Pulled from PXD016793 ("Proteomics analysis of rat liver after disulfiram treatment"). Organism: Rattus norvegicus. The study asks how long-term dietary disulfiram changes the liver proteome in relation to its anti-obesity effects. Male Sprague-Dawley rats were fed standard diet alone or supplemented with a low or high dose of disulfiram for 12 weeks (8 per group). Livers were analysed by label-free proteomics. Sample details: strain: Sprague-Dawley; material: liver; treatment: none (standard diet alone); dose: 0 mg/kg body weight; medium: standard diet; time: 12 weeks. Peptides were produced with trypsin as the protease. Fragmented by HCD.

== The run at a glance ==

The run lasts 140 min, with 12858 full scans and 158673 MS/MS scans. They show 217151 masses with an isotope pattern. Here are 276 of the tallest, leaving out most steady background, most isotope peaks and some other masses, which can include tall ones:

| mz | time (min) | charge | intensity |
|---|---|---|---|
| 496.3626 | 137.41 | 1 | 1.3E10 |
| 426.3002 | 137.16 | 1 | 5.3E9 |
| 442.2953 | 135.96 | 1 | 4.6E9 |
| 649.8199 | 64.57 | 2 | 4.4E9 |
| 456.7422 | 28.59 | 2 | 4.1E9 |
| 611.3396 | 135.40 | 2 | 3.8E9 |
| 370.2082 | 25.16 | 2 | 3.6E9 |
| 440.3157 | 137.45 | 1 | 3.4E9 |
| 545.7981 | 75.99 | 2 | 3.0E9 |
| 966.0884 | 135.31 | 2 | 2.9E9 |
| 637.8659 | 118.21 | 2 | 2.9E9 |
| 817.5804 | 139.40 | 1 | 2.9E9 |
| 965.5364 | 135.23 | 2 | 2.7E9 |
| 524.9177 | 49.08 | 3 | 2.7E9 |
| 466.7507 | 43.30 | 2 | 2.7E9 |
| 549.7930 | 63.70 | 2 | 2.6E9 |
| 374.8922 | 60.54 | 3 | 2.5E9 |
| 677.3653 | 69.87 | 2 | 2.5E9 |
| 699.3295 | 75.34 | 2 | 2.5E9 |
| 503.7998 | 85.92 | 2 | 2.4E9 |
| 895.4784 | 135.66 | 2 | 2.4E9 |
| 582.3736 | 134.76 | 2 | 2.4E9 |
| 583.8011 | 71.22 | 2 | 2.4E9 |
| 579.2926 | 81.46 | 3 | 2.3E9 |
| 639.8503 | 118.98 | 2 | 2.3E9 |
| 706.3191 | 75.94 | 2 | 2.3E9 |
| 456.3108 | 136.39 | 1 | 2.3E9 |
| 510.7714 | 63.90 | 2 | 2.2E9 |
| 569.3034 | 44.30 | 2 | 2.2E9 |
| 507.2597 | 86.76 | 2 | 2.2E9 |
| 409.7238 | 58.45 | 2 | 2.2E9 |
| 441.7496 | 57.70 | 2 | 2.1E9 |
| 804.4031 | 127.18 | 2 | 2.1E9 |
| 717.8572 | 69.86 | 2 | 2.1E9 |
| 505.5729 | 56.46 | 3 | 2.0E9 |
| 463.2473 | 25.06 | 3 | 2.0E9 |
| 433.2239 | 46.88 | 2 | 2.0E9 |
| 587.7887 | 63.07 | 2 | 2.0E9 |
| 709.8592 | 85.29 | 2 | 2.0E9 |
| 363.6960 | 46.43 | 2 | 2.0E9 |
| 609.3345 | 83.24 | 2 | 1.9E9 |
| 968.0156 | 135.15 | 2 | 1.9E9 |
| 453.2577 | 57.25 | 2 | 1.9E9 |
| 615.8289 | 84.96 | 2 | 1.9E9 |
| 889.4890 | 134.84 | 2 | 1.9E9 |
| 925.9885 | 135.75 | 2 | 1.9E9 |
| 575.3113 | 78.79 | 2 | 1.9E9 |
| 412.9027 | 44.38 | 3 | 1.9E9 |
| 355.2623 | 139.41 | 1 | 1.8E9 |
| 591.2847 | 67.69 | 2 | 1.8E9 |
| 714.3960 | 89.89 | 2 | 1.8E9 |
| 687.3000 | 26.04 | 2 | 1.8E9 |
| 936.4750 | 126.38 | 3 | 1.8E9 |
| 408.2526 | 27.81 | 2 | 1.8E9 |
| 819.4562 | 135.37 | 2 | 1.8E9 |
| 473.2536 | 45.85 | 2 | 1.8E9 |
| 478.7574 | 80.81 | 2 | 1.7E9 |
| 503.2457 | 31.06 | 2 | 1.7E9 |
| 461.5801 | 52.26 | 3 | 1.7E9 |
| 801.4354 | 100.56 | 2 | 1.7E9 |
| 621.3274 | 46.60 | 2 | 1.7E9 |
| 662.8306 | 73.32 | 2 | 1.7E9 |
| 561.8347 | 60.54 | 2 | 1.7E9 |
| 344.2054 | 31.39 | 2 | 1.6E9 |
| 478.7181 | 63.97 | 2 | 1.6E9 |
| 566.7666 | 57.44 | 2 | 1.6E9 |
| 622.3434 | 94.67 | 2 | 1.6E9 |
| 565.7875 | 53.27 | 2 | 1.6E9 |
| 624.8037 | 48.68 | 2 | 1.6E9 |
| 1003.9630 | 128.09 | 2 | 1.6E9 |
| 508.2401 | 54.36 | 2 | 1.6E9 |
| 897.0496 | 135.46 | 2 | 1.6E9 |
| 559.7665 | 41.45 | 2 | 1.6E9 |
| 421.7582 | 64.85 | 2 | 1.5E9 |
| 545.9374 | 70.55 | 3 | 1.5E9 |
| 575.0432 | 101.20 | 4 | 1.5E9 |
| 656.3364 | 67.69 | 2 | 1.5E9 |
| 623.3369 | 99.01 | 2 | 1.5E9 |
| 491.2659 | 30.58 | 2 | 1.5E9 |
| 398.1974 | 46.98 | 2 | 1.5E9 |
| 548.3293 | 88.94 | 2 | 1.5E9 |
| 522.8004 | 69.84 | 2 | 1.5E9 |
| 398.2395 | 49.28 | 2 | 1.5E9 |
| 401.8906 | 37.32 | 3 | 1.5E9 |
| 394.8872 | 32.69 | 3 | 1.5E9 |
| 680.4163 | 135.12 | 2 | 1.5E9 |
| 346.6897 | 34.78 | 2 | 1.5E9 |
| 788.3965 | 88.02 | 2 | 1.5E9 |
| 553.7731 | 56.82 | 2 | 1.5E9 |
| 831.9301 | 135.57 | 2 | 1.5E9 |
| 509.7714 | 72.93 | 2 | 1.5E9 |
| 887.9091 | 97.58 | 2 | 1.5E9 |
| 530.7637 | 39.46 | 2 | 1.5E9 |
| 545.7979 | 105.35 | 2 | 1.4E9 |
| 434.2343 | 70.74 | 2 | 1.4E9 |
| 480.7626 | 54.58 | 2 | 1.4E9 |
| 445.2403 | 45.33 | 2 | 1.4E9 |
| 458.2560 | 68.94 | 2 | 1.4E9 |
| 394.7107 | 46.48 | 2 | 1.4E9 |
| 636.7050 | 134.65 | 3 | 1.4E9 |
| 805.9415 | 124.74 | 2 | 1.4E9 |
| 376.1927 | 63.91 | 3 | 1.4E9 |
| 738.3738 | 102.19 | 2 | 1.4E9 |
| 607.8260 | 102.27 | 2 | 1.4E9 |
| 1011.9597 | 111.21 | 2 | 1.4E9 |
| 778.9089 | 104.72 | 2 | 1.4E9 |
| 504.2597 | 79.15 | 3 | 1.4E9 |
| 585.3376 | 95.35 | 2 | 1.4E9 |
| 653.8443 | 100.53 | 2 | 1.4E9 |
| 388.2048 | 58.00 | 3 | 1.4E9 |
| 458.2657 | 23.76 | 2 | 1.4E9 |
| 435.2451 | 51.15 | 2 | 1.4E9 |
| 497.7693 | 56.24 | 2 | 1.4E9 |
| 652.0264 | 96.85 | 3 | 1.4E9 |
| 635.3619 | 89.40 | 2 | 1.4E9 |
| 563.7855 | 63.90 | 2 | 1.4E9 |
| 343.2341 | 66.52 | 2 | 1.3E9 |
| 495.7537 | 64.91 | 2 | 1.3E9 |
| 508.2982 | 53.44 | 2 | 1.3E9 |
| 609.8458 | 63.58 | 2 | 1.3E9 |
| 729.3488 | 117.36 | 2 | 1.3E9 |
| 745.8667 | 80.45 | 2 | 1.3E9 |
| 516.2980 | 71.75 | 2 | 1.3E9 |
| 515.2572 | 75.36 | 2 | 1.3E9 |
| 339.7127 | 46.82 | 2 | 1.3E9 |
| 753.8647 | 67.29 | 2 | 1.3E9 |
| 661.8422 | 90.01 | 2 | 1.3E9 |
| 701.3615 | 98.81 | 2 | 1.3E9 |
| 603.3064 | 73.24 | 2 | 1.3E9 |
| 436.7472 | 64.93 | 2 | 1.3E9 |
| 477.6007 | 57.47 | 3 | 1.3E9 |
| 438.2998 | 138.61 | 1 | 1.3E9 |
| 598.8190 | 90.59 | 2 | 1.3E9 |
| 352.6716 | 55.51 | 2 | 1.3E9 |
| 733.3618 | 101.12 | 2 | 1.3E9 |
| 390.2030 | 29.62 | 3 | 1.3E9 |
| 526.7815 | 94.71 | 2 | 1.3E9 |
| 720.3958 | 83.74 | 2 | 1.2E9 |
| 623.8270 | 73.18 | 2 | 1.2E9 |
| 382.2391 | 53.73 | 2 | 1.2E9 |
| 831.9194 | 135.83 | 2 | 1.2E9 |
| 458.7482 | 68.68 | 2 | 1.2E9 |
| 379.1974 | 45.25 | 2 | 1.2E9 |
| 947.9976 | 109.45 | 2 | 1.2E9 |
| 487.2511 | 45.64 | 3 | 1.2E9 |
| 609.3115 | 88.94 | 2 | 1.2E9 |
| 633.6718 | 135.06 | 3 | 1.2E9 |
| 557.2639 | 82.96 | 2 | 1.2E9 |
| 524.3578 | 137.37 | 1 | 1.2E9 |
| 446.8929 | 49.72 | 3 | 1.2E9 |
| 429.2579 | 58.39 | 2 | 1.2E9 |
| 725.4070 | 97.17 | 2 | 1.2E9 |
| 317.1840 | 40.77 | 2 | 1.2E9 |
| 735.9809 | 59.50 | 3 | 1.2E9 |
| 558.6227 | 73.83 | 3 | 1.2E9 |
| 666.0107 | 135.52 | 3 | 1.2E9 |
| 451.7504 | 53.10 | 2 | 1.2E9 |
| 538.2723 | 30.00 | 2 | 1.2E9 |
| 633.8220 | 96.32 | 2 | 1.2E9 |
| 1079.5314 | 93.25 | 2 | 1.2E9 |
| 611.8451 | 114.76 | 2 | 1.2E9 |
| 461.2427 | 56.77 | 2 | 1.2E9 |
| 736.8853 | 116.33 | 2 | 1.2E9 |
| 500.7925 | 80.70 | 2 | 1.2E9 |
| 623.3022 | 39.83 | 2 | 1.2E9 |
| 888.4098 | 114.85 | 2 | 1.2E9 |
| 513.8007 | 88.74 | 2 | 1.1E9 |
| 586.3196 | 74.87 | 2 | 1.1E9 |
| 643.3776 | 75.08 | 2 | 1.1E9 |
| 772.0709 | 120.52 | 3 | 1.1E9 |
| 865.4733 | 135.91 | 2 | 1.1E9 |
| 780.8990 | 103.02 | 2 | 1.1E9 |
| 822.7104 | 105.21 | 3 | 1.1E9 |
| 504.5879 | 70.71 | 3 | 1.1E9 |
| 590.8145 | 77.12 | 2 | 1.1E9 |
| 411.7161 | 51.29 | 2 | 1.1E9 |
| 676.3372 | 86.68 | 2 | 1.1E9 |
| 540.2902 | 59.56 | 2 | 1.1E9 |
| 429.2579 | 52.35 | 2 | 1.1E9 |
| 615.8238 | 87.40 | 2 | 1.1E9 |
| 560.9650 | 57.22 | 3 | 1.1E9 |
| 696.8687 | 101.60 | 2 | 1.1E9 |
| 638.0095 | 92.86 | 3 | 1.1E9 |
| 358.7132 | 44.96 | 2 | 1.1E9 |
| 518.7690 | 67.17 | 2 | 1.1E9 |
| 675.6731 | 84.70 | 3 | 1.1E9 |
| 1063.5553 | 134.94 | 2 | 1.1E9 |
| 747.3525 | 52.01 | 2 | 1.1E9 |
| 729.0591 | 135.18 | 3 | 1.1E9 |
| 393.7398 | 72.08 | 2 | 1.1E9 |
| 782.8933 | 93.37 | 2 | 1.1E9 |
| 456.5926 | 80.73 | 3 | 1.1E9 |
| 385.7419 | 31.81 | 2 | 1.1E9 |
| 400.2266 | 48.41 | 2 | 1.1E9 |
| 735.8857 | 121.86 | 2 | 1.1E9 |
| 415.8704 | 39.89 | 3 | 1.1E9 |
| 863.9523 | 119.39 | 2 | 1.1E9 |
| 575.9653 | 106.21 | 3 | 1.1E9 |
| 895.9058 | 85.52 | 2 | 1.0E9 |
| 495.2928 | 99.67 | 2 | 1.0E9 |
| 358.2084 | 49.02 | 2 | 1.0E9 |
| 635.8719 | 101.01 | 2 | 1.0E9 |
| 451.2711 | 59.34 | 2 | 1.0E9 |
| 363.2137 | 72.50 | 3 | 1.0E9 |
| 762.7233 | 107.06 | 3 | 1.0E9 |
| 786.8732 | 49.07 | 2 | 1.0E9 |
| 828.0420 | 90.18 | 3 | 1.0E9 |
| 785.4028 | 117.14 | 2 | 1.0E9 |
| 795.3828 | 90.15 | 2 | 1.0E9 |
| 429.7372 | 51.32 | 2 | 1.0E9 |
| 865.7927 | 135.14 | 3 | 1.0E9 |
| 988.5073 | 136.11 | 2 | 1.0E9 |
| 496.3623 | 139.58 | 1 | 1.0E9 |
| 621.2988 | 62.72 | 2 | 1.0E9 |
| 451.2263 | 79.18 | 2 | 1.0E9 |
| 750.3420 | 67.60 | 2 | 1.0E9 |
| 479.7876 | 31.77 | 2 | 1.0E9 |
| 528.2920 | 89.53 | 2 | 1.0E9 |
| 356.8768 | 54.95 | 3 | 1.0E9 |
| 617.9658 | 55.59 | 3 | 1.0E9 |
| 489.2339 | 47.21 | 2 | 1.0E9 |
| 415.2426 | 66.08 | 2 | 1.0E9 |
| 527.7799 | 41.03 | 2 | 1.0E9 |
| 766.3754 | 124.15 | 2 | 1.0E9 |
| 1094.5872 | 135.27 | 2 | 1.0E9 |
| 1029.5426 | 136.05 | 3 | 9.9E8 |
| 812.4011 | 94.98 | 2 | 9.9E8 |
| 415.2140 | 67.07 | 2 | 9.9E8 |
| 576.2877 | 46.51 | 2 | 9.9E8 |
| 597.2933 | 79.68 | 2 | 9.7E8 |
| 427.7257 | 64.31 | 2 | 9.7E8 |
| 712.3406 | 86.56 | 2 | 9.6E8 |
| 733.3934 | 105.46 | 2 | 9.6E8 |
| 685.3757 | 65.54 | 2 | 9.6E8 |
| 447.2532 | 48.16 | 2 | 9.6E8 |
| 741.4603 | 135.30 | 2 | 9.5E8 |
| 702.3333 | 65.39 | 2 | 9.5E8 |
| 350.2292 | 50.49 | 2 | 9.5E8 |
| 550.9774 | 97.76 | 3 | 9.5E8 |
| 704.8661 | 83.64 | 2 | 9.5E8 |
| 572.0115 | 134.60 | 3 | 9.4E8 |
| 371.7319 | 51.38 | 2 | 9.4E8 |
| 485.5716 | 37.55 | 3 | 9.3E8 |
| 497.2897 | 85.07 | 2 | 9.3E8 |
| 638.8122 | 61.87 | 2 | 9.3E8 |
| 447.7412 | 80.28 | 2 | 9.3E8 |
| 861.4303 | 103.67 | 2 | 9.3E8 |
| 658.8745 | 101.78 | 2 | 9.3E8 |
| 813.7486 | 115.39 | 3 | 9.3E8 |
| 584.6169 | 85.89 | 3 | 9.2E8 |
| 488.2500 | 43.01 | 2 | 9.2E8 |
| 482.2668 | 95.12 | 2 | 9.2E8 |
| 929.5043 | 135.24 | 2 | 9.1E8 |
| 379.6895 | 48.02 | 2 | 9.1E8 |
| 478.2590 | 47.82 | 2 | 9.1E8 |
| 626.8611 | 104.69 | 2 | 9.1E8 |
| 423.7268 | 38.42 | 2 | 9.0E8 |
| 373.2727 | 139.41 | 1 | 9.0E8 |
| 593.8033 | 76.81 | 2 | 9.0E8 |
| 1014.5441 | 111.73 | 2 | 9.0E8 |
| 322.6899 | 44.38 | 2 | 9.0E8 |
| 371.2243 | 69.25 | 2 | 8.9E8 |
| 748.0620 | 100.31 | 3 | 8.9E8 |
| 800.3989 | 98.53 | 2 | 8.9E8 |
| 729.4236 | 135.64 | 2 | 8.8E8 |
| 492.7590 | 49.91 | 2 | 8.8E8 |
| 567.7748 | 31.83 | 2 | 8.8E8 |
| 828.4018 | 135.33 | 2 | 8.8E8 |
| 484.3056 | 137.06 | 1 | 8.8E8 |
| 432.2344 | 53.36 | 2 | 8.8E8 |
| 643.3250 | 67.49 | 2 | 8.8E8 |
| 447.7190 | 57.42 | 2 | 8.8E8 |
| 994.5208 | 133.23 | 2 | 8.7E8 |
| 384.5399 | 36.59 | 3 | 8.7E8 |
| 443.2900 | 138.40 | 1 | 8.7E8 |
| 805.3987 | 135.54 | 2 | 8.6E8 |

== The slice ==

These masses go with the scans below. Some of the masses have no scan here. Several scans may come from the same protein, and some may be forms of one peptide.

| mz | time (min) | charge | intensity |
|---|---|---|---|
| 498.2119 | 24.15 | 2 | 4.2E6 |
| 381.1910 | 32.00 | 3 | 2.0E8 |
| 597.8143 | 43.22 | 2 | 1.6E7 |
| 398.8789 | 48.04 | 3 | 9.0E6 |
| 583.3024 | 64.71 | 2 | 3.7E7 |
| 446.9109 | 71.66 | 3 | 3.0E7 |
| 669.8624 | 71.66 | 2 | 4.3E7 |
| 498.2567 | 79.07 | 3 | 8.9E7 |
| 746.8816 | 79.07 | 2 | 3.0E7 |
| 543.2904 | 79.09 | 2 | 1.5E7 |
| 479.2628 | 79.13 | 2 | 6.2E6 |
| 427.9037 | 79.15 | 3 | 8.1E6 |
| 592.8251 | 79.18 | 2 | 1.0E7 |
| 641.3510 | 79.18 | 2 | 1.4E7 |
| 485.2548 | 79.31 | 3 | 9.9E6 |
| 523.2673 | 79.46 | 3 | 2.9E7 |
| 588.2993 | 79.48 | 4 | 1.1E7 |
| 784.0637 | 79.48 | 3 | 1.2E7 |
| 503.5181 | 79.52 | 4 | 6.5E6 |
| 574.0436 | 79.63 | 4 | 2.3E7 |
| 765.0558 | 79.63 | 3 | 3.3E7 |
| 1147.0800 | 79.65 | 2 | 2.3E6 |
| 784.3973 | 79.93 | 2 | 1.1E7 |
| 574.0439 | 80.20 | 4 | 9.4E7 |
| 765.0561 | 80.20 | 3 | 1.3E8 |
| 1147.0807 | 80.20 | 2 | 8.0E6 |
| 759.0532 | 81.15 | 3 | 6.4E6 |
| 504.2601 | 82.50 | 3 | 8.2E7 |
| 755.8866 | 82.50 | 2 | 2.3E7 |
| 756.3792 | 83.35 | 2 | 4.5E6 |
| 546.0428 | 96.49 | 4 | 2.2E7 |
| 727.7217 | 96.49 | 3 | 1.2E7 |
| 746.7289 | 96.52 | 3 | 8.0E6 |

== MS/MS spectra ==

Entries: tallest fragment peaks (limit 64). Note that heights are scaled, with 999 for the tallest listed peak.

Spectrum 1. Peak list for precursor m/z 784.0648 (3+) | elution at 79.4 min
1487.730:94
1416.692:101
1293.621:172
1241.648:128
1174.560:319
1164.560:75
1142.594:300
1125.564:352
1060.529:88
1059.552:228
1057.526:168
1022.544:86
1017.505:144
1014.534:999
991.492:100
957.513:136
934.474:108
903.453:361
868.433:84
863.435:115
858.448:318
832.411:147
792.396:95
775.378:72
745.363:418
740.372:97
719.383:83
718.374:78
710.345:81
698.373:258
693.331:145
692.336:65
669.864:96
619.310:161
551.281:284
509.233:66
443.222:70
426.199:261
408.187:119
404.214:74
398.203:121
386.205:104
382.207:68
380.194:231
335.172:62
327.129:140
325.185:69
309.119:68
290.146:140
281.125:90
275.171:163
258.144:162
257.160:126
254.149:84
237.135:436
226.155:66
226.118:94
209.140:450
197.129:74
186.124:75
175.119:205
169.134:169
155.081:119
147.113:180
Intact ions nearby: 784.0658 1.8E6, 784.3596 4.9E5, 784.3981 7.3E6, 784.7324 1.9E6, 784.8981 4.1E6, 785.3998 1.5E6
Leading candidate: HVGDLGNVAAGK(cam)DGVANVSIEDR (90%)
From: Superoxide dismutase [Cu-Zn] (Sod1, P07632)
Matched peaks:
175.119 y1
209.140 a2
237.135 b2
290.146 y2
443.222 y8-H2O++
619.310 y5
693.331 b7
718.374 y6
775.378 b8-NH3
792.396 b8
832.411 y7
863.435 b9
903.453 y8
934.474 b10
991.492 b11
1057.526 y21++
1059.552 y10
1174.560 y11
1416.692 y13
1487.730 y14

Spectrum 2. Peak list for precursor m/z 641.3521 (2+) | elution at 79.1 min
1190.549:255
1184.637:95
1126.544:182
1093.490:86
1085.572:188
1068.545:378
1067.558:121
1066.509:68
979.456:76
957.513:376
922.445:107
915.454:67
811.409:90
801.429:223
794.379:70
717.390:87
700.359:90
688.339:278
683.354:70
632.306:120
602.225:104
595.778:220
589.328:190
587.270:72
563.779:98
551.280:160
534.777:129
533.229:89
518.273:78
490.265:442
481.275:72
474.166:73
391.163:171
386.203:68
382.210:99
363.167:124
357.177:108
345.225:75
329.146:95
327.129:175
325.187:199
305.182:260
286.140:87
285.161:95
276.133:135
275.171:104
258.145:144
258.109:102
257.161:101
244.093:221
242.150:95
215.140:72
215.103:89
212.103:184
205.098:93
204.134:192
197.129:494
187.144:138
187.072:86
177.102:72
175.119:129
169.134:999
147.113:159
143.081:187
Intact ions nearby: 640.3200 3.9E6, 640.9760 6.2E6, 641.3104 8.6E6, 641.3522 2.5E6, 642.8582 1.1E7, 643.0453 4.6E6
Leading candidate: PVQGVIHFEQK (99%)
From: Superoxide dismutase [Cu-Zn] (Sod1, P07632)
Matched peaks:
147.113 y1
169.134 a2
197.129 b2
257.161 y2-H2O
258.109 EQ internal
258.145 y2-NH3
275.171 y2
325.187 b3
382.210 b4
386.203 y3-H2O
481.275 b5
534.777 y9-NH3++
551.280 y4
688.339 y5
801.429 y6
957.513 y8
1067.558 y9-H2O
1068.545 y9-NH3
1085.572 y9
1184.637 y10

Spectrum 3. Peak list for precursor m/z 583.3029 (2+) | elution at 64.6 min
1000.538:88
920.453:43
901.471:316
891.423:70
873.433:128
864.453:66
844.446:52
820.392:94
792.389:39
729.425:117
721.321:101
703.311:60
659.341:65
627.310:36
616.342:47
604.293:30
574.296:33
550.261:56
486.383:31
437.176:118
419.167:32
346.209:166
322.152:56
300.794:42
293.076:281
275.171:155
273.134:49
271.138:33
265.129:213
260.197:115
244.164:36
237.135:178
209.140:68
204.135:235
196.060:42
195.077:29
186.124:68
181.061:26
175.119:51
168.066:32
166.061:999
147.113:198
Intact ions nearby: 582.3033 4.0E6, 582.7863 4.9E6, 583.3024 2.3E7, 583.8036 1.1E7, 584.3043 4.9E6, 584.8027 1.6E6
Leading candidate: (fo)-HVGDLGNVAAGK (85%)
From: Superoxide dismutase [Cu-Zn] (Sod1, P07632)
Matched peaks:
147.113 y1
166.061 b1
186.124 y2-H2O
204.135 y2
237.135 a2
265.129 b2
271.138 GNV internal
275.171 y3
322.152 b3
346.209 y4
419.167 b4-H2O
437.176 b4
550.261 b5
574.296 prec-H2O++
616.342 y7
703.311 b7-H2O
721.321 b7
729.425 y8
820.392 b8
844.446 y9
891.423 b9
901.471 y10
1000.538 y11

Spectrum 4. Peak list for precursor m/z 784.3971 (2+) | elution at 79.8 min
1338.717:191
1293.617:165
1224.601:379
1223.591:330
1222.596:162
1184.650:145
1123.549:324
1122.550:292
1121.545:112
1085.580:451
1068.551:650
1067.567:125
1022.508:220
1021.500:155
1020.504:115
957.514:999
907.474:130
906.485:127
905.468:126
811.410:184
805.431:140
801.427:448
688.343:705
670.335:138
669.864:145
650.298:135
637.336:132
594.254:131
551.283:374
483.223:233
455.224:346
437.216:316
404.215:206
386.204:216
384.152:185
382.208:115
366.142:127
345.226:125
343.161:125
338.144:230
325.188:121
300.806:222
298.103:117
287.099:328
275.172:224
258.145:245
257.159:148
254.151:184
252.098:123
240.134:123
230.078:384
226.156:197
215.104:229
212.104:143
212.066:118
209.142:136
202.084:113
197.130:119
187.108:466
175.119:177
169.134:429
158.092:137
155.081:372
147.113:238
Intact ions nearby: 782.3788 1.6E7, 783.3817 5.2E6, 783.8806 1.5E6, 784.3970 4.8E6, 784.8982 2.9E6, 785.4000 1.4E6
Leading candidate: (cam)-GDGPVQGVIHFEQK (45%); or GD(cam)GPVQGVIHFEQK (20%)
Positional isomers that this scan does not fully resolve.
From: Superoxide dismutase [Cu-Zn] (Sod1, P07632), if the peptide is right
Matched peaks (best match):
147.113 y1
155.081 GP internal
169.134 PV-CO internal
197.130 PV internal
202.084 a2
212.066 b2-H2O
230.078 b2
254.151 GPV internal
257.159 y2-H2O
258.145 y2-NH3
275.172 y2
287.099 b3
325.188 PVQ internal
366.142 b4-H2O
382.208 GPVQ internal
384.152 b4
386.204 y3-H2O
404.215 y3
455.224 a5
483.223 b5
551.283 y4
594.254 b6-NH3
669.864 y12++
670.335 y5-H2O
688.343 y5
801.427 y6
957.514 y8
1067.567 y9-H2O
1068.551 y9-NH3
1085.580 y9
1184.650 y10
1293.617 b12
1338.717 y12

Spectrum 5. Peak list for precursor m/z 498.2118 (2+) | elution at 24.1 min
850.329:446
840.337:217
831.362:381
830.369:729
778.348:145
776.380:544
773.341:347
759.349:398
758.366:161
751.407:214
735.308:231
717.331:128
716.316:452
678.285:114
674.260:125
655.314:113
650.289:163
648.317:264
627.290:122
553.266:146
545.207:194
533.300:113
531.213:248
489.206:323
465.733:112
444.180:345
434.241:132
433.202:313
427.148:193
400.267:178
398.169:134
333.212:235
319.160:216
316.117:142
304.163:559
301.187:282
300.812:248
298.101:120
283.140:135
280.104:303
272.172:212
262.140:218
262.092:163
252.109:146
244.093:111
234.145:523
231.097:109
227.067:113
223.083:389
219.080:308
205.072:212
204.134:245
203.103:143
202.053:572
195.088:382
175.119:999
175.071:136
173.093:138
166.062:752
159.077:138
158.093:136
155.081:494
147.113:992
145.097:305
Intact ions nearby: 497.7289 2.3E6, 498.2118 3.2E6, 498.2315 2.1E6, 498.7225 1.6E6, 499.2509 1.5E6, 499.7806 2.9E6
Leading candidate: (fo)-HGGPADEER (90%)
From: Superoxide dismutase [Cu-Zn] (Sod1, P07632)
Matched peaks:
158.093 y1-NH3
166.062 b1
175.119 y1
195.088 a2
205.072 b2-H2O
223.083 b2
252.109 a3
262.092 b3-H2O
280.104 b3
283.140 GGPA internal
298.101 ADE-H2O internal
304.163 y2
316.117 ADE internal
433.202 y3
489.206 prec-H2O++
531.213 y4-NH3
545.207 b6-H2O
674.260 b7-H2O
716.316 y6
773.341 y7
830.369 y8

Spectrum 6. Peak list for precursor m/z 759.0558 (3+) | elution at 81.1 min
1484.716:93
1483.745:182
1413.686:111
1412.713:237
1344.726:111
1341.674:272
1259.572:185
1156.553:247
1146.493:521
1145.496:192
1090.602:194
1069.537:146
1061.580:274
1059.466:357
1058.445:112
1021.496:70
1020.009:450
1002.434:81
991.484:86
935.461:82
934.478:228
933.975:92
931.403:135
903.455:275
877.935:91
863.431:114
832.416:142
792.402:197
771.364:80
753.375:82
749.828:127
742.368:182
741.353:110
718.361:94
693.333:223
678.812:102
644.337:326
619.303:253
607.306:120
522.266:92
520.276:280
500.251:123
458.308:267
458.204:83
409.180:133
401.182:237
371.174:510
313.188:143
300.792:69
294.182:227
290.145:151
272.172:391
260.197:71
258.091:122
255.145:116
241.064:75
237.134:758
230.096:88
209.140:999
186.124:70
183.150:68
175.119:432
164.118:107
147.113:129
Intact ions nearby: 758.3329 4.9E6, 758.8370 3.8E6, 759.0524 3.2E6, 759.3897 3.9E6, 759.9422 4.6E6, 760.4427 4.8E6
Relative to scan 1, the neutral mass is about 75.03 Da lighter. Recurring here: that scan's b10, b11, y1, y2, y5, y6, y7 and y8. Shifted by that mass, divided by the ion's charge: scan 1's y13 to 1341.674, y14 to 1412.713, y21++ to 1020.009.
Leading candidate: HVGDLGNVAAGKD(-h2o)GVANVSIEDR (85%)
From: Superoxide dismutase [Cu-Zn] (Sod1, P07632)
Matched peaks:
175.119 y1
186.124 GK internal
209.140 a2
237.134 b2
290.145 y2
401.182 y3-H2O
409.180 b4
522.266 b5
619.303 y5
693.333 b7
718.361 y6
742.368 y15++
753.375 prec-NH3+++
792.402 b8
832.416 y7
863.431 b9
903.455 y8
933.975 y19++
934.478 b10
991.484 b11
1020.009 y21++
1069.537 y22++
1156.553 y11
1341.674 y13
1412.713 y14
1483.745 y15

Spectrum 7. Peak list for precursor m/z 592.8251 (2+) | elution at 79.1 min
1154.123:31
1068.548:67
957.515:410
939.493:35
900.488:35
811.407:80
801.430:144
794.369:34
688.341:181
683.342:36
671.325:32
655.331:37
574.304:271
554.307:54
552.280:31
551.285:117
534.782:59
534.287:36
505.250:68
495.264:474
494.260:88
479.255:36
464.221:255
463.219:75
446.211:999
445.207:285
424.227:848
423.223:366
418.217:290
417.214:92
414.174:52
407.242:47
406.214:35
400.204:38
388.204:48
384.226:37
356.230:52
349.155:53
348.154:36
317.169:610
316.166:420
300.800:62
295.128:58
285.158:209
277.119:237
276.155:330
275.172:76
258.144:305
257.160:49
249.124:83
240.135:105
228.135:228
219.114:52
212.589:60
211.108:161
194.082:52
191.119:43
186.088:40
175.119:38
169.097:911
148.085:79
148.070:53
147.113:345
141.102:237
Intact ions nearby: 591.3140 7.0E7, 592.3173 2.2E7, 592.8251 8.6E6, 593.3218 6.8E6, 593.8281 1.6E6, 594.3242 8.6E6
Relative to scan 2, this peptide measures about 97.05 Da lighter. The two peak together, so the shorter may have broken off the longer in the ion source. Shared peaks include that scan's y1, y2, y4, y5, y6 and y8. Shifted by that mass: scan 2's b3 to 228.135 (b2 here), b4 to 285.158 (b3 here), b5 to 384.226 (b4 here).
Leading candidate: VQGVIHFEQK (99%)
From: Superoxide dismutase [Cu-Zn] (Sod1, P07632)
Matched peaks:
147.113 y1
211.108 b2-NH3
228.135 b2
257.160 a3
258.144 y2-NH3
275.172 y2
285.158 b3
356.230 a4
384.226 b4
407.242 GVIH internal
479.255 y8++
534.287 y9-H2O++
534.782 y9-NH3++
551.285 y4
671.325 y5-NH3
688.341 y5
801.430 y6
900.488 y7
939.493 y8-H2O
957.515 y8
1068.548 y9-NH3

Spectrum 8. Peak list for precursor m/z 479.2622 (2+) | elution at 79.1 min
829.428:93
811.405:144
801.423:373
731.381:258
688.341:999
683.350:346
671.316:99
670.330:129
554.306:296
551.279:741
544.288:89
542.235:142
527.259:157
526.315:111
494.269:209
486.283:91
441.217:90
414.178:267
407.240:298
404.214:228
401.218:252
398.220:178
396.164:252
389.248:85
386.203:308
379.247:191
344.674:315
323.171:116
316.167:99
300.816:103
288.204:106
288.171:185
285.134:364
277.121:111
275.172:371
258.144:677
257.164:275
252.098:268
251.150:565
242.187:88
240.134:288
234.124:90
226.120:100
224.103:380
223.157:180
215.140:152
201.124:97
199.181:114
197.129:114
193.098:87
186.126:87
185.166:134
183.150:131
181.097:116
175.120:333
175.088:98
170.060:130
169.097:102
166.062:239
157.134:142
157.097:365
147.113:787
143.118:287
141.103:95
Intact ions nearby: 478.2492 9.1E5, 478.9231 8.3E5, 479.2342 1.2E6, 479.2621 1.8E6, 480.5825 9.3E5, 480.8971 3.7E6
Against scan 7, the neutral mass is about 227.13 Da lighter. The peaks in common include scan 7's y1, y2, y4, y5 and y6. Shifted by that mass: scan 7's b4 to 157.097 (b2 here).
Leading candidate: GVIHFEQK (99%)
From: Superoxide dismutase [Cu-Zn] (Sod1, P07632)
Matched peaks:
147.113 y1
157.097 b2
223.157 IH-CO internal
242.187 a3
251.150 IH internal
258.144 y2-NH3
275.172 y2
277.121 FE internal
285.134 HF internal
344.674 y5++
379.247 a4
386.203 y3-H2O
396.164 HFE-H2O internal
398.220 IHF internal
401.218 y6++
404.214 y3
407.240 b4
414.178 HFE internal
526.315 a5
527.259 IHFE internal
542.235 HFEQ internal
551.279 y4
554.306 b5
670.330 y5-H2O
671.316 y5-NH3
683.350 b6
688.341 y5
801.423 y6
811.405 b7

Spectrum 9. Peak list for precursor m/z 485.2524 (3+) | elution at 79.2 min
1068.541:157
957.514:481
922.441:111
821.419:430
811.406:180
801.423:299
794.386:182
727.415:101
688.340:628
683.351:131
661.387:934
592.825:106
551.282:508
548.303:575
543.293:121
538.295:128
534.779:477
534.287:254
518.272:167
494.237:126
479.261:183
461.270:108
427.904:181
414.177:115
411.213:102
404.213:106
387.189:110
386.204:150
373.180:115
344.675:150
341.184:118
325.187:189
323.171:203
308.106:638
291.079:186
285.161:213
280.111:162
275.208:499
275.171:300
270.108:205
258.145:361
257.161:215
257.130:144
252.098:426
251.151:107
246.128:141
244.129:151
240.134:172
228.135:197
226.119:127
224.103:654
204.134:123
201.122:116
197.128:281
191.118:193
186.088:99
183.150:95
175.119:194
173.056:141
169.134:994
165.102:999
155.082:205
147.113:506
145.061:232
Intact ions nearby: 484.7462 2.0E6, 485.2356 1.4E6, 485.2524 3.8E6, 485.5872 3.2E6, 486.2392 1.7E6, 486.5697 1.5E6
Against scan 2, this peptide measures about 172.05 Da heavier. The peaks in common include that scan's y1, y2, y4, y5, y6 and y8.
Leading candidate: DGPVQGVIHFEQK (99%)
From: Superoxide dismutase [Cu-Zn] (Sod1, P07632)
Matched peaks:
145.061 a2
147.113 y1
173.056 b2
252.098 b3-H2O
257.161 y2-H2O
258.145 y2-NH3
270.108 b3
275.171 y2
325.187 PVQ internal
344.675 y5++
386.204 y3-H2O
387.189 y3-NH3
404.213 y3
414.177 HFE internal
427.904 y11+++
479.261 y8++
534.287 y9-H2O++
534.779 y9-NH3++
543.293 y9++
551.282 y4
592.825 y10++
688.340 y5
801.423 y6
957.514 y8
1068.541 y9-NH3

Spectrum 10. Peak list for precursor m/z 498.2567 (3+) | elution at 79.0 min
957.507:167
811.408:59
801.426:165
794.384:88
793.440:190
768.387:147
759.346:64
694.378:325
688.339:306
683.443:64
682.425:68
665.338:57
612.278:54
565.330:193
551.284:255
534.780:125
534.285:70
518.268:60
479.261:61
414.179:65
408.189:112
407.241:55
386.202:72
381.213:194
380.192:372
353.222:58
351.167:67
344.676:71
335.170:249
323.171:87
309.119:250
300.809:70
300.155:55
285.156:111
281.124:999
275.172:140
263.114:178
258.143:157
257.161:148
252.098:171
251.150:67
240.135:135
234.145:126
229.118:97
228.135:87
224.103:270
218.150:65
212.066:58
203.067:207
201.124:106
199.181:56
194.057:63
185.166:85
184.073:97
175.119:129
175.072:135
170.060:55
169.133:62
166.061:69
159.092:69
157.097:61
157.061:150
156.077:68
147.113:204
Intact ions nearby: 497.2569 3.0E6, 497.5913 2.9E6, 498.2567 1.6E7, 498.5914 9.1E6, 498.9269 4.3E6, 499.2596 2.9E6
Relative to scan 9, the neutral mass is about 39.01 Da heavier. Recurring here: that scan's y1, y2, y4, y5, y5++, y6, y8 and y8++. Moved by the same mass: scan 9's b2 to 212.066 (b3 here), b3 to 309.119 (b4 here).
Leading candidate: GD(-h2o)GPVQGVIHFEQK (85%)
From: Superoxide dismutase [Cu-Zn] (Sod1, P07632)
Matched peaks:
147.113 y1
184.073 a3
194.057 b3-H2O
212.066 b3
252.098 D(-h2o)GP internal
257.161 y2-H2O
258.143 y2-NH3
275.172 y2
281.124 a4
285.156 VQG internal
309.119 b4
344.676 y5++
351.167 D(-h2o)GPV internal
380.192 a5
386.202 y3-H2O
407.241 GVIH internal
408.189 b5
414.179 HFE internal
479.261 y8++
534.285 y9-H2O++
534.780 y9-NH3++
551.284 y4
688.339 y5
801.426 y6
957.507 y8

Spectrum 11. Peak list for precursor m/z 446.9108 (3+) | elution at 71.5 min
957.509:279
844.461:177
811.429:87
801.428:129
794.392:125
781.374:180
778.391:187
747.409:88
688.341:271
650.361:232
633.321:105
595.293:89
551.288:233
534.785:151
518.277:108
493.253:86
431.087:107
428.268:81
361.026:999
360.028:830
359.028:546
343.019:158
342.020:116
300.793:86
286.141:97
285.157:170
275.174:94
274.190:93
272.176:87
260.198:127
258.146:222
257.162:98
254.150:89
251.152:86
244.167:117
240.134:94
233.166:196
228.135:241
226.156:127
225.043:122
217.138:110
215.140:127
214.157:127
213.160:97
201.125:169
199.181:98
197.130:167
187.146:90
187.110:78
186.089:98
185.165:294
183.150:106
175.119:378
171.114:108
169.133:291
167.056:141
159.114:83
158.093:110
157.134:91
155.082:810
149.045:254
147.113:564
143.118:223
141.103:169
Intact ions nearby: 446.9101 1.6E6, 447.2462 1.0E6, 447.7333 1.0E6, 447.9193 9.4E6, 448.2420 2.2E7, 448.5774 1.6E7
Compared with scan 2, the neutral mass is about 57.02 Da heavier. Shared peaks include that scan's y1, y2, y4, y5, y6 and y8. Moved by the same mass: scan 2's b2 to 254.150 (b3 here).
Leading candidate: GPVQGVIHFEQK (99%)
From: Superoxide dismutase [Cu-Zn] (Sod1, P07632)
Matched peaks:
147.113 y1
155.082 b2
226.156 a3
254.150 b3
257.162 y2-H2O
258.146 y2-NH3
275.174 y2
285.157 VQG internal
534.785 y9-NH3++
551.288 y4
688.341 y5
801.428 y6
957.509 y8

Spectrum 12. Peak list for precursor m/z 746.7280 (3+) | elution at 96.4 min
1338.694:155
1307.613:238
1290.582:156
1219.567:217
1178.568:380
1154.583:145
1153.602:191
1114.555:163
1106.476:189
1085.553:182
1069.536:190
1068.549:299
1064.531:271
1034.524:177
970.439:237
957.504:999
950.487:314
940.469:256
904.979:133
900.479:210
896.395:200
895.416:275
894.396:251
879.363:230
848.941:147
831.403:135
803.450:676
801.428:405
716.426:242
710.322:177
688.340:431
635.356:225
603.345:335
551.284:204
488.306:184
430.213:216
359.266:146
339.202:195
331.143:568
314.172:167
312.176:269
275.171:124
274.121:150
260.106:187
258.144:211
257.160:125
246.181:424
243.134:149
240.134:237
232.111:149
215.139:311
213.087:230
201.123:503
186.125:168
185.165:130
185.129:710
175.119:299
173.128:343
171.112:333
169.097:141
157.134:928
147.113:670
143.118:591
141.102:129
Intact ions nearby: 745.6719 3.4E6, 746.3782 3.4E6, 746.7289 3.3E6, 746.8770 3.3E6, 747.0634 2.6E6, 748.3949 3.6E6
Against scan 9, the neutral mass is about 784.43 Da heavier. The peaks in common include that scan's y1, y2, y4, y5, y6 and y8.
Leading candidate: AVC(cam)VLK(cam)GDGPVQGVIHFEQK (70%); or AVC(cam)VLKGD(cam)GPVQGVIHFEQK (5%)
Positional isomers that this scan does not fully resolve.
From: Superoxide dismutase [Cu-Zn] (Sod1, P07632), if the peptide is right
Matched peaks (best match):
143.118 a2
147.113 y1
171.112 b2
257.160 y2-H2O
258.144 y2-NH3
275.171 y2
331.143 b3
430.213 b4
551.284 y4
688.340 y5
801.428 y6
900.479 y7
904.979 y16++
940.469 b9-NH3
957.504 y8
1034.524 y18++
1068.549 y9-NH3
1085.553 y9
1153.602 b11
1338.694 b13

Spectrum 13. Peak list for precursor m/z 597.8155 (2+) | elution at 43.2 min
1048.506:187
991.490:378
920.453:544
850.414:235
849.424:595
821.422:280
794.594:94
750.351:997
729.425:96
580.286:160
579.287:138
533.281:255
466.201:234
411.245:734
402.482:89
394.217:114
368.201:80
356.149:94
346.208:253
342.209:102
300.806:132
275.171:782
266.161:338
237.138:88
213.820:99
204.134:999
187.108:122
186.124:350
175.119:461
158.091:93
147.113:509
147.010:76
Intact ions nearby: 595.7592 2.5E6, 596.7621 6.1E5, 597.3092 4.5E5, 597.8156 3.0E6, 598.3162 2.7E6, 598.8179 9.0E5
Leading candidate: (cam)-HVGDLGNVAAGK (45%); or H(cam)VGDLGNVAAGK (15%); or HVGD(cam)LGNVAAGK (10%)
Positional isomers that this scan does not fully resolve.
From: Superoxide dismutase [Cu-Zn] (Sod1, P07632), if the peptide is right
Matched peaks (best match):
147.113 y1
186.124 y2-H2O
187.108 y2-NH3
204.134 y2
266.161 a2
275.171 y3
346.208 y4
466.201 b4
579.287 b5
729.425 y8
750.351 b7
821.422 a8
849.424 b8
920.453 b9
991.490 b10
1048.506 b11

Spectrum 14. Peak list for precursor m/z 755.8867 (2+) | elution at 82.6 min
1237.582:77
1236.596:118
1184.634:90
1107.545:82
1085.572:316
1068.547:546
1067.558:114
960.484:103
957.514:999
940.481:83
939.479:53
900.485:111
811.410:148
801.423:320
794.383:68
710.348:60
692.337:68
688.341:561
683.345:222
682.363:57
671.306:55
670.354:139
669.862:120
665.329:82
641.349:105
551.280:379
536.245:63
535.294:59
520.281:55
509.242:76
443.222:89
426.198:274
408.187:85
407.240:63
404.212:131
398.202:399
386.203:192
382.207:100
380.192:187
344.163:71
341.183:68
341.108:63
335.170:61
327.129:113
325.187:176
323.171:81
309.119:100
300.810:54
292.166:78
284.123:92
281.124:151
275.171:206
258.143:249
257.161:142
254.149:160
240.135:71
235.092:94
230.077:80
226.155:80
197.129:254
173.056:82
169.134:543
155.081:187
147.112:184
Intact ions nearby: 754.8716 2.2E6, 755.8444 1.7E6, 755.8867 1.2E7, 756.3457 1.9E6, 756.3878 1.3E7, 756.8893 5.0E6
Against scan 10, the neutral mass is about 18.01 Da heavier. The peaks in common include that scan's y1, y2, y4, y5, y6 and y8. Shifted by that mass: scan 10's b3 to 230.077, b4 to 327.129, b5 to 426.198.
Leading candidate: GDGPVQGVIHFEQK (99%)
From: Superoxide dismutase [Cu-Zn] (Sod1, P07632)
Matched peaks:
147.112 y1
155.081 GP internal
169.134 PV-CO internal
173.056 b2
197.129 PV internal
230.077 b3
254.149 GPV internal
257.161 y2-H2O
258.143 y2-NH3
275.171 y2
309.119 b4-H2O
325.187 PVQ internal
327.129 b4
382.207 GPVQ internal
386.203 y3-H2O
398.202 a5
404.212 y3
407.240 GVIH internal
408.187 b5-H2O
426.198 b5
536.245 b6-H2O
551.280 y4
641.349 y11++
669.862 y12++
671.306 y5-NH3
688.341 y5
692.337 b8-H2O
710.348 b8
801.423 y6
900.485 y7
940.481 y8-NH3
957.514 y8
960.484 b10
1067.558 y9-H2O
1068.547 y9-NH3
1085.572 y9
1107.545 b11
1184.634 y10
1236.596 b12

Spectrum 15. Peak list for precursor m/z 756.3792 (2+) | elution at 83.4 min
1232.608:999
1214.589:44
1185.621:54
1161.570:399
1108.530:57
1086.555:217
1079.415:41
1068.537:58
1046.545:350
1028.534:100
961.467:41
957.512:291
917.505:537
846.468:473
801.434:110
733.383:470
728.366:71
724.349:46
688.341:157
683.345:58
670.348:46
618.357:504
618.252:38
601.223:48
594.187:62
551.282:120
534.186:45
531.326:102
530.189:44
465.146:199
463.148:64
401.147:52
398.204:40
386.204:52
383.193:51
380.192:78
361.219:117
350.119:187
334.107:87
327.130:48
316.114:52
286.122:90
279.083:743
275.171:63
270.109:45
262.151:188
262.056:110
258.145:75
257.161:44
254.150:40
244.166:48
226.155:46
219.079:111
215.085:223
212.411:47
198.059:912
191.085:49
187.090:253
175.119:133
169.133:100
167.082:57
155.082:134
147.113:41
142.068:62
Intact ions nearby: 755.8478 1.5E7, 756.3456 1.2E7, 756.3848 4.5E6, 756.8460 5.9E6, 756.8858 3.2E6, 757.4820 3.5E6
Against scan 14, the neutral mass is about 0.98 Da heavier. Shared peaks include that scan's b4, y1, y2, y4, y5, y6 and y8. Moved by the same mass, divided by the ion's charge: scan 14's b10 to 961.467, b11 to 1108.530, y9 to 1086.555, y10 to 1185.621, y12++ to 670.348.
Leading candidate: GDGPVQ(deam)GVIHFEQK (90%)
From: Superoxide dismutase [Cu-Zn] (Sod1, P07632)
Matched peaks:
147.113 y1
257.161 y2-H2O
258.145 y2-NH3
275.171 y2
327.130 b4
386.204 y3-H2O
551.282 y4
670.348 y12++
688.341 y5
801.434 y6
957.512 y8
961.467 b10
1068.537 y9-H2O
1086.555 y9
1108.530 b11
1185.621 y10

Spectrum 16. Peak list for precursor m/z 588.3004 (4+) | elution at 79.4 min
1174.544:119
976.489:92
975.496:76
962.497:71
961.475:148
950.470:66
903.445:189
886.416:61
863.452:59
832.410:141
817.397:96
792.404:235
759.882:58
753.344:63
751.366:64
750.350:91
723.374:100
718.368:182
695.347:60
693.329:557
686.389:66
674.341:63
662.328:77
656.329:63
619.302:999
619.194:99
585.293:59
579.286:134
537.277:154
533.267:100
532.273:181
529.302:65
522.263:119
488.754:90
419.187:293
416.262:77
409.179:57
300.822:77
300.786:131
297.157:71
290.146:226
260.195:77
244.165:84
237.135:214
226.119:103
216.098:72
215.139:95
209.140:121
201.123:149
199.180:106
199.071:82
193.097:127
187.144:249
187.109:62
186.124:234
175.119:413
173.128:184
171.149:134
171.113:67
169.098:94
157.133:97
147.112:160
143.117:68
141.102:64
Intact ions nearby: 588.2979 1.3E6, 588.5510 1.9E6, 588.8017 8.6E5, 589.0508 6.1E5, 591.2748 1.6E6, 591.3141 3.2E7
Leading candidate: unidentified

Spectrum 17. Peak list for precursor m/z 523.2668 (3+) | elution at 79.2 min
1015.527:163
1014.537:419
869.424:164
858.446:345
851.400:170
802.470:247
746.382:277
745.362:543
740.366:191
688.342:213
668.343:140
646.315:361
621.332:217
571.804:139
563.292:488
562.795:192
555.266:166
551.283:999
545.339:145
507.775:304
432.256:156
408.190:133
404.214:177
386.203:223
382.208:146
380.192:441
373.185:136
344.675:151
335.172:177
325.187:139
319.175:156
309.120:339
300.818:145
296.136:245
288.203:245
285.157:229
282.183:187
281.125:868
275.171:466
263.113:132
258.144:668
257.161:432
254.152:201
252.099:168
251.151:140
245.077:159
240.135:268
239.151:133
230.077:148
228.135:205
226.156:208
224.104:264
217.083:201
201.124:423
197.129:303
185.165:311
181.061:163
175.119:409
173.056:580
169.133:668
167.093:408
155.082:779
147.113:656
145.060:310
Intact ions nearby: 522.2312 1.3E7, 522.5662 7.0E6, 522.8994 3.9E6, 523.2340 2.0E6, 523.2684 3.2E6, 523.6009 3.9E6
Against scan 14, this peptide measures about 57.02 Da heavier. The peaks in common include scan 14's b2, b3, y1, y2, y3 and y4. Moved by the same mass: that scan's y5 to 745.362, y6 to 858.446, y8 to 1014.537.
Leading candidate: GDGPVQGVIH(cam)FEQK (75%)
From: Superoxide dismutase [Cu-Zn] (Sod1, P07632), if the peptide is right
Matched peaks:
145.060 a2
147.113 y1
173.056 b2
230.077 b3
254.152 GPV internal
257.161 y2-H2O
258.144 y2-NH3
275.171 y2
285.157 VQG internal
309.120 b4-H2O
325.187 PVQ internal
373.185 y5++
382.208 GPVQ internal
386.203 y3-H2O
404.214 y3
408.190 b5-H2O
507.775 y8++
551.283 y4
562.795 y9-H2O++
563.292 y9-NH3++
571.804 y9++
621.332 y10++
745.362 y5
858.446 y6
1014.537 y8

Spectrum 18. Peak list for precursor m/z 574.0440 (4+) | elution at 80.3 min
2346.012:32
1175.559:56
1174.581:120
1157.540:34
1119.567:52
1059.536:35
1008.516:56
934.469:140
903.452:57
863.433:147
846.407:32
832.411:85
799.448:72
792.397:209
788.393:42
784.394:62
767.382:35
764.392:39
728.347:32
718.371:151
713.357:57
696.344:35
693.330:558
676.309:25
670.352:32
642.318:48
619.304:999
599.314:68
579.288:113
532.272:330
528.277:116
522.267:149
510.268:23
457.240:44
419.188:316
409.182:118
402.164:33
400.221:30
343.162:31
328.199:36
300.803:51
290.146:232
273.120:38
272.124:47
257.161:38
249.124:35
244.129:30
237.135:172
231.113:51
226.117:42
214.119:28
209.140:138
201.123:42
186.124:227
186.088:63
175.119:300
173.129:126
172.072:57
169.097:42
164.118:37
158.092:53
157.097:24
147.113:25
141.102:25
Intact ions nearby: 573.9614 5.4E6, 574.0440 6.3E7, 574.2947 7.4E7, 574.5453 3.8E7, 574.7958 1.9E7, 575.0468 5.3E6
Against scan 1, the neutral mass is about 57.03 Da lighter. Recurring here: that scan's b10, y1, y2, y5, y6, y7, y8 and y10.
Leading candidate: HVGDLGNVAAGKDGVANVSIEDR (99%)
From: Superoxide dismutase [Cu-Zn] (Sod1, P07632)
Matched peaks:
157.097 VG internal
158.092 y1-NH3
172.072 GN internal
173.129 SI-CO internal
175.119 y1
186.088 AN internal
186.124 GK internal
201.123 SI internal
209.140 a2
214.119 NV internal
237.135 b2
244.129 KD internal
257.161 AGK internal
272.124 VGD internal
273.120 y2-NH3
290.146 y2
328.199 AAGK internal
343.162 GDLG internal
400.221 KDGV internal
402.164 y3-NH3
409.182 b4
419.188 y3
522.267 b5
532.272 y4
579.288 b6
619.304 y5
676.309 b7-NH3
693.330 b7
718.371 y6
788.393 b17++
792.397 b8
832.411 y7
846.407 b9-NH3
863.433 b9
903.452 y8
934.469 b10
1059.536 y10
1157.540 y11-NH3

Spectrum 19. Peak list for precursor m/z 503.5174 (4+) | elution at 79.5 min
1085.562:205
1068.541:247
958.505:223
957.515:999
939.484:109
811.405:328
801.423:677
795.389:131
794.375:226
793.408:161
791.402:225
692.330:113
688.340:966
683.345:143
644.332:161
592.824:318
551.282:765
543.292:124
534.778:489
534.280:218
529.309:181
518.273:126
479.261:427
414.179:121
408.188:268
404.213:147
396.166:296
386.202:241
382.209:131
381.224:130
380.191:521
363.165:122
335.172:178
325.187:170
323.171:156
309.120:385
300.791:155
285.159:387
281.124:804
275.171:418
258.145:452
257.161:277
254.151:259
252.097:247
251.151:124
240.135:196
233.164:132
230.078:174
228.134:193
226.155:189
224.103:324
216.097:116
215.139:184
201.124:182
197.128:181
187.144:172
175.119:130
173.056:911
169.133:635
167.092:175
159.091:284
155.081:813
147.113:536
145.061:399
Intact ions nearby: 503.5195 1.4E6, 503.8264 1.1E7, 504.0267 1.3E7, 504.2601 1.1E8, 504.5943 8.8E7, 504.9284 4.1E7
Compared with scan 14, this peptide measures about 500.28 Da heavier. The peaks in common include scan 14's y1, y2, y3, y4, y5, y6 and y8.
Leading candidate: C(cam)VLKGDGPVQGVIHFEQK (99%)
From: Superoxide dismutase [Cu-Zn] (Sod1, P07632)
Matched peaks:
147.113 y1
230.078 GDG internal
254.151 GPV internal
257.161 y2-H2O
258.145 y2-NH3
275.171 y2
325.187 PVQ internal
382.209 GPVQ internal
386.202 y3-H2O
396.166 HFE-H2O internal
404.213 y3
414.179 HFE internal
479.261 y8++
534.280 y9-H2O++
534.778 y9-NH3++
543.292 y9++
551.282 y4
592.824 y10++
688.340 y5
801.423 y6
957.515 y8
1068.541 y9-NH3

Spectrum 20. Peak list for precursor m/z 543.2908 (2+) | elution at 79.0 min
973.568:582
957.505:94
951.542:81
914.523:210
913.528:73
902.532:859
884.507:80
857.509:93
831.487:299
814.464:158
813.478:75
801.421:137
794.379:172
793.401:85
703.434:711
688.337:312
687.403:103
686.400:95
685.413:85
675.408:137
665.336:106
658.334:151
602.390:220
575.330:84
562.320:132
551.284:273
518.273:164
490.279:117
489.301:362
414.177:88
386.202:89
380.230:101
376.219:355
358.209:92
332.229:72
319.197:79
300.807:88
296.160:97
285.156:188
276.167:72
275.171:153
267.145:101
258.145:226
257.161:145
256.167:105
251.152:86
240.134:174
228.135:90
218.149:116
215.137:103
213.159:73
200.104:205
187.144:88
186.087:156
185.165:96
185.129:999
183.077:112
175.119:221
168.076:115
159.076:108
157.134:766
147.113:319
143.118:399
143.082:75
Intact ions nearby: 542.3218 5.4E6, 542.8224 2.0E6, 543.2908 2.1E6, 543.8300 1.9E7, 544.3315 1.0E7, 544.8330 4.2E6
Relative to scan 7, this peptide measures about 99.07 Da lighter. Shared peaks include that scan's y1, y2, y4, y5, y6 and y8. Moved by the same mass: scan 7's b3 to 186.087 (b2 here), b4 to 285.156 (b3 here).
Leading candidate: QGVIHFEQK (99%)
From: Superoxide dismutase [Cu-Zn] (Sod1, P07632)
Matched peaks:
147.113 y1
168.076 b2-H2O
186.087 b2
257.161 a3
258.145 y2-NH3
267.145 b3-H2O
275.171 y2
285.156 b3
380.230 b4-H2O
386.202 y3-H2O
414.177 HFE internal
518.273 b5-NH3
551.284 y4
665.336 b6-NH3
688.337 y5
793.401 b7-H2O
794.379 b7-NH3
801.421 y6
957.505 y8

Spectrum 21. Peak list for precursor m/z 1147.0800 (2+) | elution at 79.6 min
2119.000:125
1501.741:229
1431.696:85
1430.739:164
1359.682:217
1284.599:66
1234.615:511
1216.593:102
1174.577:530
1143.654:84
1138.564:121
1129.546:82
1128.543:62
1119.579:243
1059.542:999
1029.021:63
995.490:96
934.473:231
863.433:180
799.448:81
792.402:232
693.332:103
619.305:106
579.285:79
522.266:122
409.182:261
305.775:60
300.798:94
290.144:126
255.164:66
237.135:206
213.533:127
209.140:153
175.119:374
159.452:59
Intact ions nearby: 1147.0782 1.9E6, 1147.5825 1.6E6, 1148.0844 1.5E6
Same neutral mass as scan 18, in a different charge state. Recurring here: scan 18's b7, b8, b9, b10, y1, y2, y5 and y10.
Leading candidate: HVGDLGNVAAGKDGVANVSIEDR (99%)
From: Superoxide dismutase [Cu-Zn] (Sod1, P07632)
Matched peaks:
175.119 y1
209.140 a2
237.135 b2
290.144 y2
409.182 b4
522.266 b5
579.285 b6
619.305 y5
693.332 b7
792.402 b8
863.433 b9
934.473 b10
1029.021 y21++
1059.542 y10
1119.579 b12
1138.564 prec-NH3++
1174.577 y11
1216.593 b13-H2O
1234.615 b13
1359.682 y13
1430.739 y14
1501.741 y15
2119.000 b22

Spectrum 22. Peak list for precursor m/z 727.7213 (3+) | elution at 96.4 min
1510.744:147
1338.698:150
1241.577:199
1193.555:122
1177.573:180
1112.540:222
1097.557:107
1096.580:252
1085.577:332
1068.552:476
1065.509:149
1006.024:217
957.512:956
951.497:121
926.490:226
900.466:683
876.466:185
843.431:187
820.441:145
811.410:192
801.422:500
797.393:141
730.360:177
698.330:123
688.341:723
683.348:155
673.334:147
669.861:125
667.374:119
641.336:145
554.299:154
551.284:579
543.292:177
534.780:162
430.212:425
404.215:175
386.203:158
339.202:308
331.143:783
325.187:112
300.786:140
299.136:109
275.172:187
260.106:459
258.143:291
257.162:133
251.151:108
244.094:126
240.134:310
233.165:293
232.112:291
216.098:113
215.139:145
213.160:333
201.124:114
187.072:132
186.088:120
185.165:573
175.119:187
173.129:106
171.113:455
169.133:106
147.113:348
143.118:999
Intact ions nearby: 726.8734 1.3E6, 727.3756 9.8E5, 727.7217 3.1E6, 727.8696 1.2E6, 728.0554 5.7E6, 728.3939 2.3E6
Relative to scan 19, this peptide measures about 170.10 Da heavier. The peaks in common include that scan's y1, y2, y3, y4, y5, y6 and y8.
Leading candidate: AVC(cam)VLKGDGPVQGVIHFEQK (99%)
From: Superoxide dismutase [Cu-Zn] (Sod1, P07632)
Matched peaks:
143.118 a2
147.113 y1
171.113 b2
185.165 VL-CO internal
186.088 QG internal
213.160 VL internal
232.112 VC(cam)-CO internal
251.151 IH internal
257.162 y2-H2O
258.143 y2-NH3
260.106 VC(cam) internal
275.172 y2
325.187 PVQ internal
331.143 b3
386.203 y3-H2O
404.215 y3
430.212 b4
534.780 y9-NH3++
543.292 b5
551.284 y4
641.336 b13++
669.861 y12++
688.341 y5
801.422 y6
811.410 y15-NH3++
843.431 b8
876.466 y16++
900.466 b9
957.512 y8
1006.024 y18++
1068.552 y9-NH3
1085.577 y9
1096.580 b11
1338.698 y12
1510.744 y14

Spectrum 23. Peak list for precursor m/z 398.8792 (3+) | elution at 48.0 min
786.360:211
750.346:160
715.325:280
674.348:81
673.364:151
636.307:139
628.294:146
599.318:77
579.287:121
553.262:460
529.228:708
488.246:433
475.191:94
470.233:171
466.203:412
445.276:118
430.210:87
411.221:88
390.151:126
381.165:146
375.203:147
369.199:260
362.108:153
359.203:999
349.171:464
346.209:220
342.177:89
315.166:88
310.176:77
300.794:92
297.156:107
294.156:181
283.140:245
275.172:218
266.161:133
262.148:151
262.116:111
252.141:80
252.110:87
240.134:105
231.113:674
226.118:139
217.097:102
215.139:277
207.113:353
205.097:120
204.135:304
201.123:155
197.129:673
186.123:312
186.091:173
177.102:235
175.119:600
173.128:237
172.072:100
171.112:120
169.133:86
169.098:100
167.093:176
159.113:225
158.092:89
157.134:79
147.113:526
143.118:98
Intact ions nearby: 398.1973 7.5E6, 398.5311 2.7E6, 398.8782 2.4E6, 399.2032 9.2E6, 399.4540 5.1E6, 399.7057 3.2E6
Relative to scan 3, the neutral mass is about 29.02 Da heavier. Recurring here: scan 3's y1, y2, y3 and y4. Moved by the same mass: that scan's b2 to 294.156, b4 to 466.203, b5 to 579.287, b7 to 750.346.
Leading candidate: H(cam)VGDLGNVAAGK (60%); or (cam)-HVGDLGNVAAGK (15%)
Positional isomers that this scan does not fully resolve.
From: Superoxide dismutase [Cu-Zn] (Sod1, P07632), if the peptide is right
Matched peaks (best match):
147.113 y1
167.093 a1
186.123 y2-H2O
204.135 y2
266.161 a2
275.172 y3
294.156 b2
346.209 y4
445.276 y5
466.203 b4
579.287 b5
599.318 y7-NH3
636.307 b6
750.346 b7

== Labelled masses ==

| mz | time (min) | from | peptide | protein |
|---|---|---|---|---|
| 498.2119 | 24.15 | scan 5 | (fo)-HGGPADEER | Sod1 |
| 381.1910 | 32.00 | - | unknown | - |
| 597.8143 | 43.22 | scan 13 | (cam)-HVGDLGNVAAGK (only a guess) | Sod1, if the peptide is right |
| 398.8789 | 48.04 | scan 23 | H(cam)VGDLGNVAAGK (uncertain) | Sod1, if the peptide is right |
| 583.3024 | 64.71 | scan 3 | (fo)-HVGDLGNVAAGK | Sod1 |
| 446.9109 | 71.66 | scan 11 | GPVQGVIHFEQK | Sod1 |
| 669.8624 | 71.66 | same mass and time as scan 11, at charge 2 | GPVQGVIHFEQK | Sod1 |
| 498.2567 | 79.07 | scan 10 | GD(-h2o)GPVQGVIHFEQK | Sod1 |
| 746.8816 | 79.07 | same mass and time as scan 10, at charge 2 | GD(-h2o)GPVQGVIHFEQK | Sod1 |
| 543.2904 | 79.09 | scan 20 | QGVIHFEQK | Sod1 |
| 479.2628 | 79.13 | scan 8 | GVIHFEQK | Sod1 |
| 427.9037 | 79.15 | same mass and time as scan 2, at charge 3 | PVQGVIHFEQK | Sod1 |
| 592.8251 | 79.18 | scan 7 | VQGVIHFEQK | Sod1 |
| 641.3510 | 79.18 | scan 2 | PVQGVIHFEQK | Sod1 |
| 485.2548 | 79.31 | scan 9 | DGPVQGVIHFEQK | Sod1 |
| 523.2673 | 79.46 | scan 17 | GDGPVQGVIH(cam)FEQK (uncertain) | Sod1, if the peptide is right |
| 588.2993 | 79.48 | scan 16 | unknown | - |
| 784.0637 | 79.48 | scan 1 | HVGDLGNVAAGK(cam)DGVANVSIEDR | Sod1 |
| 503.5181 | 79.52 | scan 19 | C(cam)VLKGDGPVQGVIHFEQK | Sod1 |
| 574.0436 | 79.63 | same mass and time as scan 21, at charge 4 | HVGDLGNVAAGKDGVANVSIEDR | Sod1 |
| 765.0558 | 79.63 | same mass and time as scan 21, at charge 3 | HVGDLGNVAAGKDGVANVSIEDR | Sod1 |
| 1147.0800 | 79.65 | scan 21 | HVGDLGNVAAGKDGVANVSIEDR | Sod1 |
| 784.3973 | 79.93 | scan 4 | (cam)-GDGPVQGVIHFEQK (only a guess) | Sod1, if the peptide is right |
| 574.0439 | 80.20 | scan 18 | HVGDLGNVAAGKDGVANVSIEDR | Sod1 |
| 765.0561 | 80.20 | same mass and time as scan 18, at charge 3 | HVGDLGNVAAGKDGVANVSIEDR | Sod1 |
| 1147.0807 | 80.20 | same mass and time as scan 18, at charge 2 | HVGDLGNVAAGKDGVANVSIEDR | Sod1 |
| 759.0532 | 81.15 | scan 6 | HVGDLGNVAAGKD(-h2o)GVANVSIEDR | Sod1 |
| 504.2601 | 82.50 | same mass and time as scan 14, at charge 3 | GDGPVQGVIHFEQK | Sod1 |
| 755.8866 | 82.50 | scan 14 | GDGPVQGVIHFEQK | Sod1 |
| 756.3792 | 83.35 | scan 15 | GDGPVQ(deam)GVIHFEQK | Sod1 |
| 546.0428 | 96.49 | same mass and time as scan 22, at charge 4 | AVC(cam)VLKGDGPVQGVIHFEQK | Sod1 |
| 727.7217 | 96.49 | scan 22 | AVC(cam)VLKGDGPVQGVIHFEQK | Sod1 |
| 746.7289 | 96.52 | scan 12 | AVC(cam)VLK(cam)GDGPVQGVIHFEQK (uncertain) | Sod1, if the peptide is right |

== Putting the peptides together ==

- Scans 1, 2, 3, 5, 6, 7, 8, 9, 10, 11, 14, 15, 18, 19, 20, 21 and 22: 12 peptides of Superoxide dismutase [Cu-Zn] (Sod1, P07632). These scans cover residues 5-24 and 72-103 of its 154 residues. Scans 4, 12, 13, 17 and 23 may belong here too.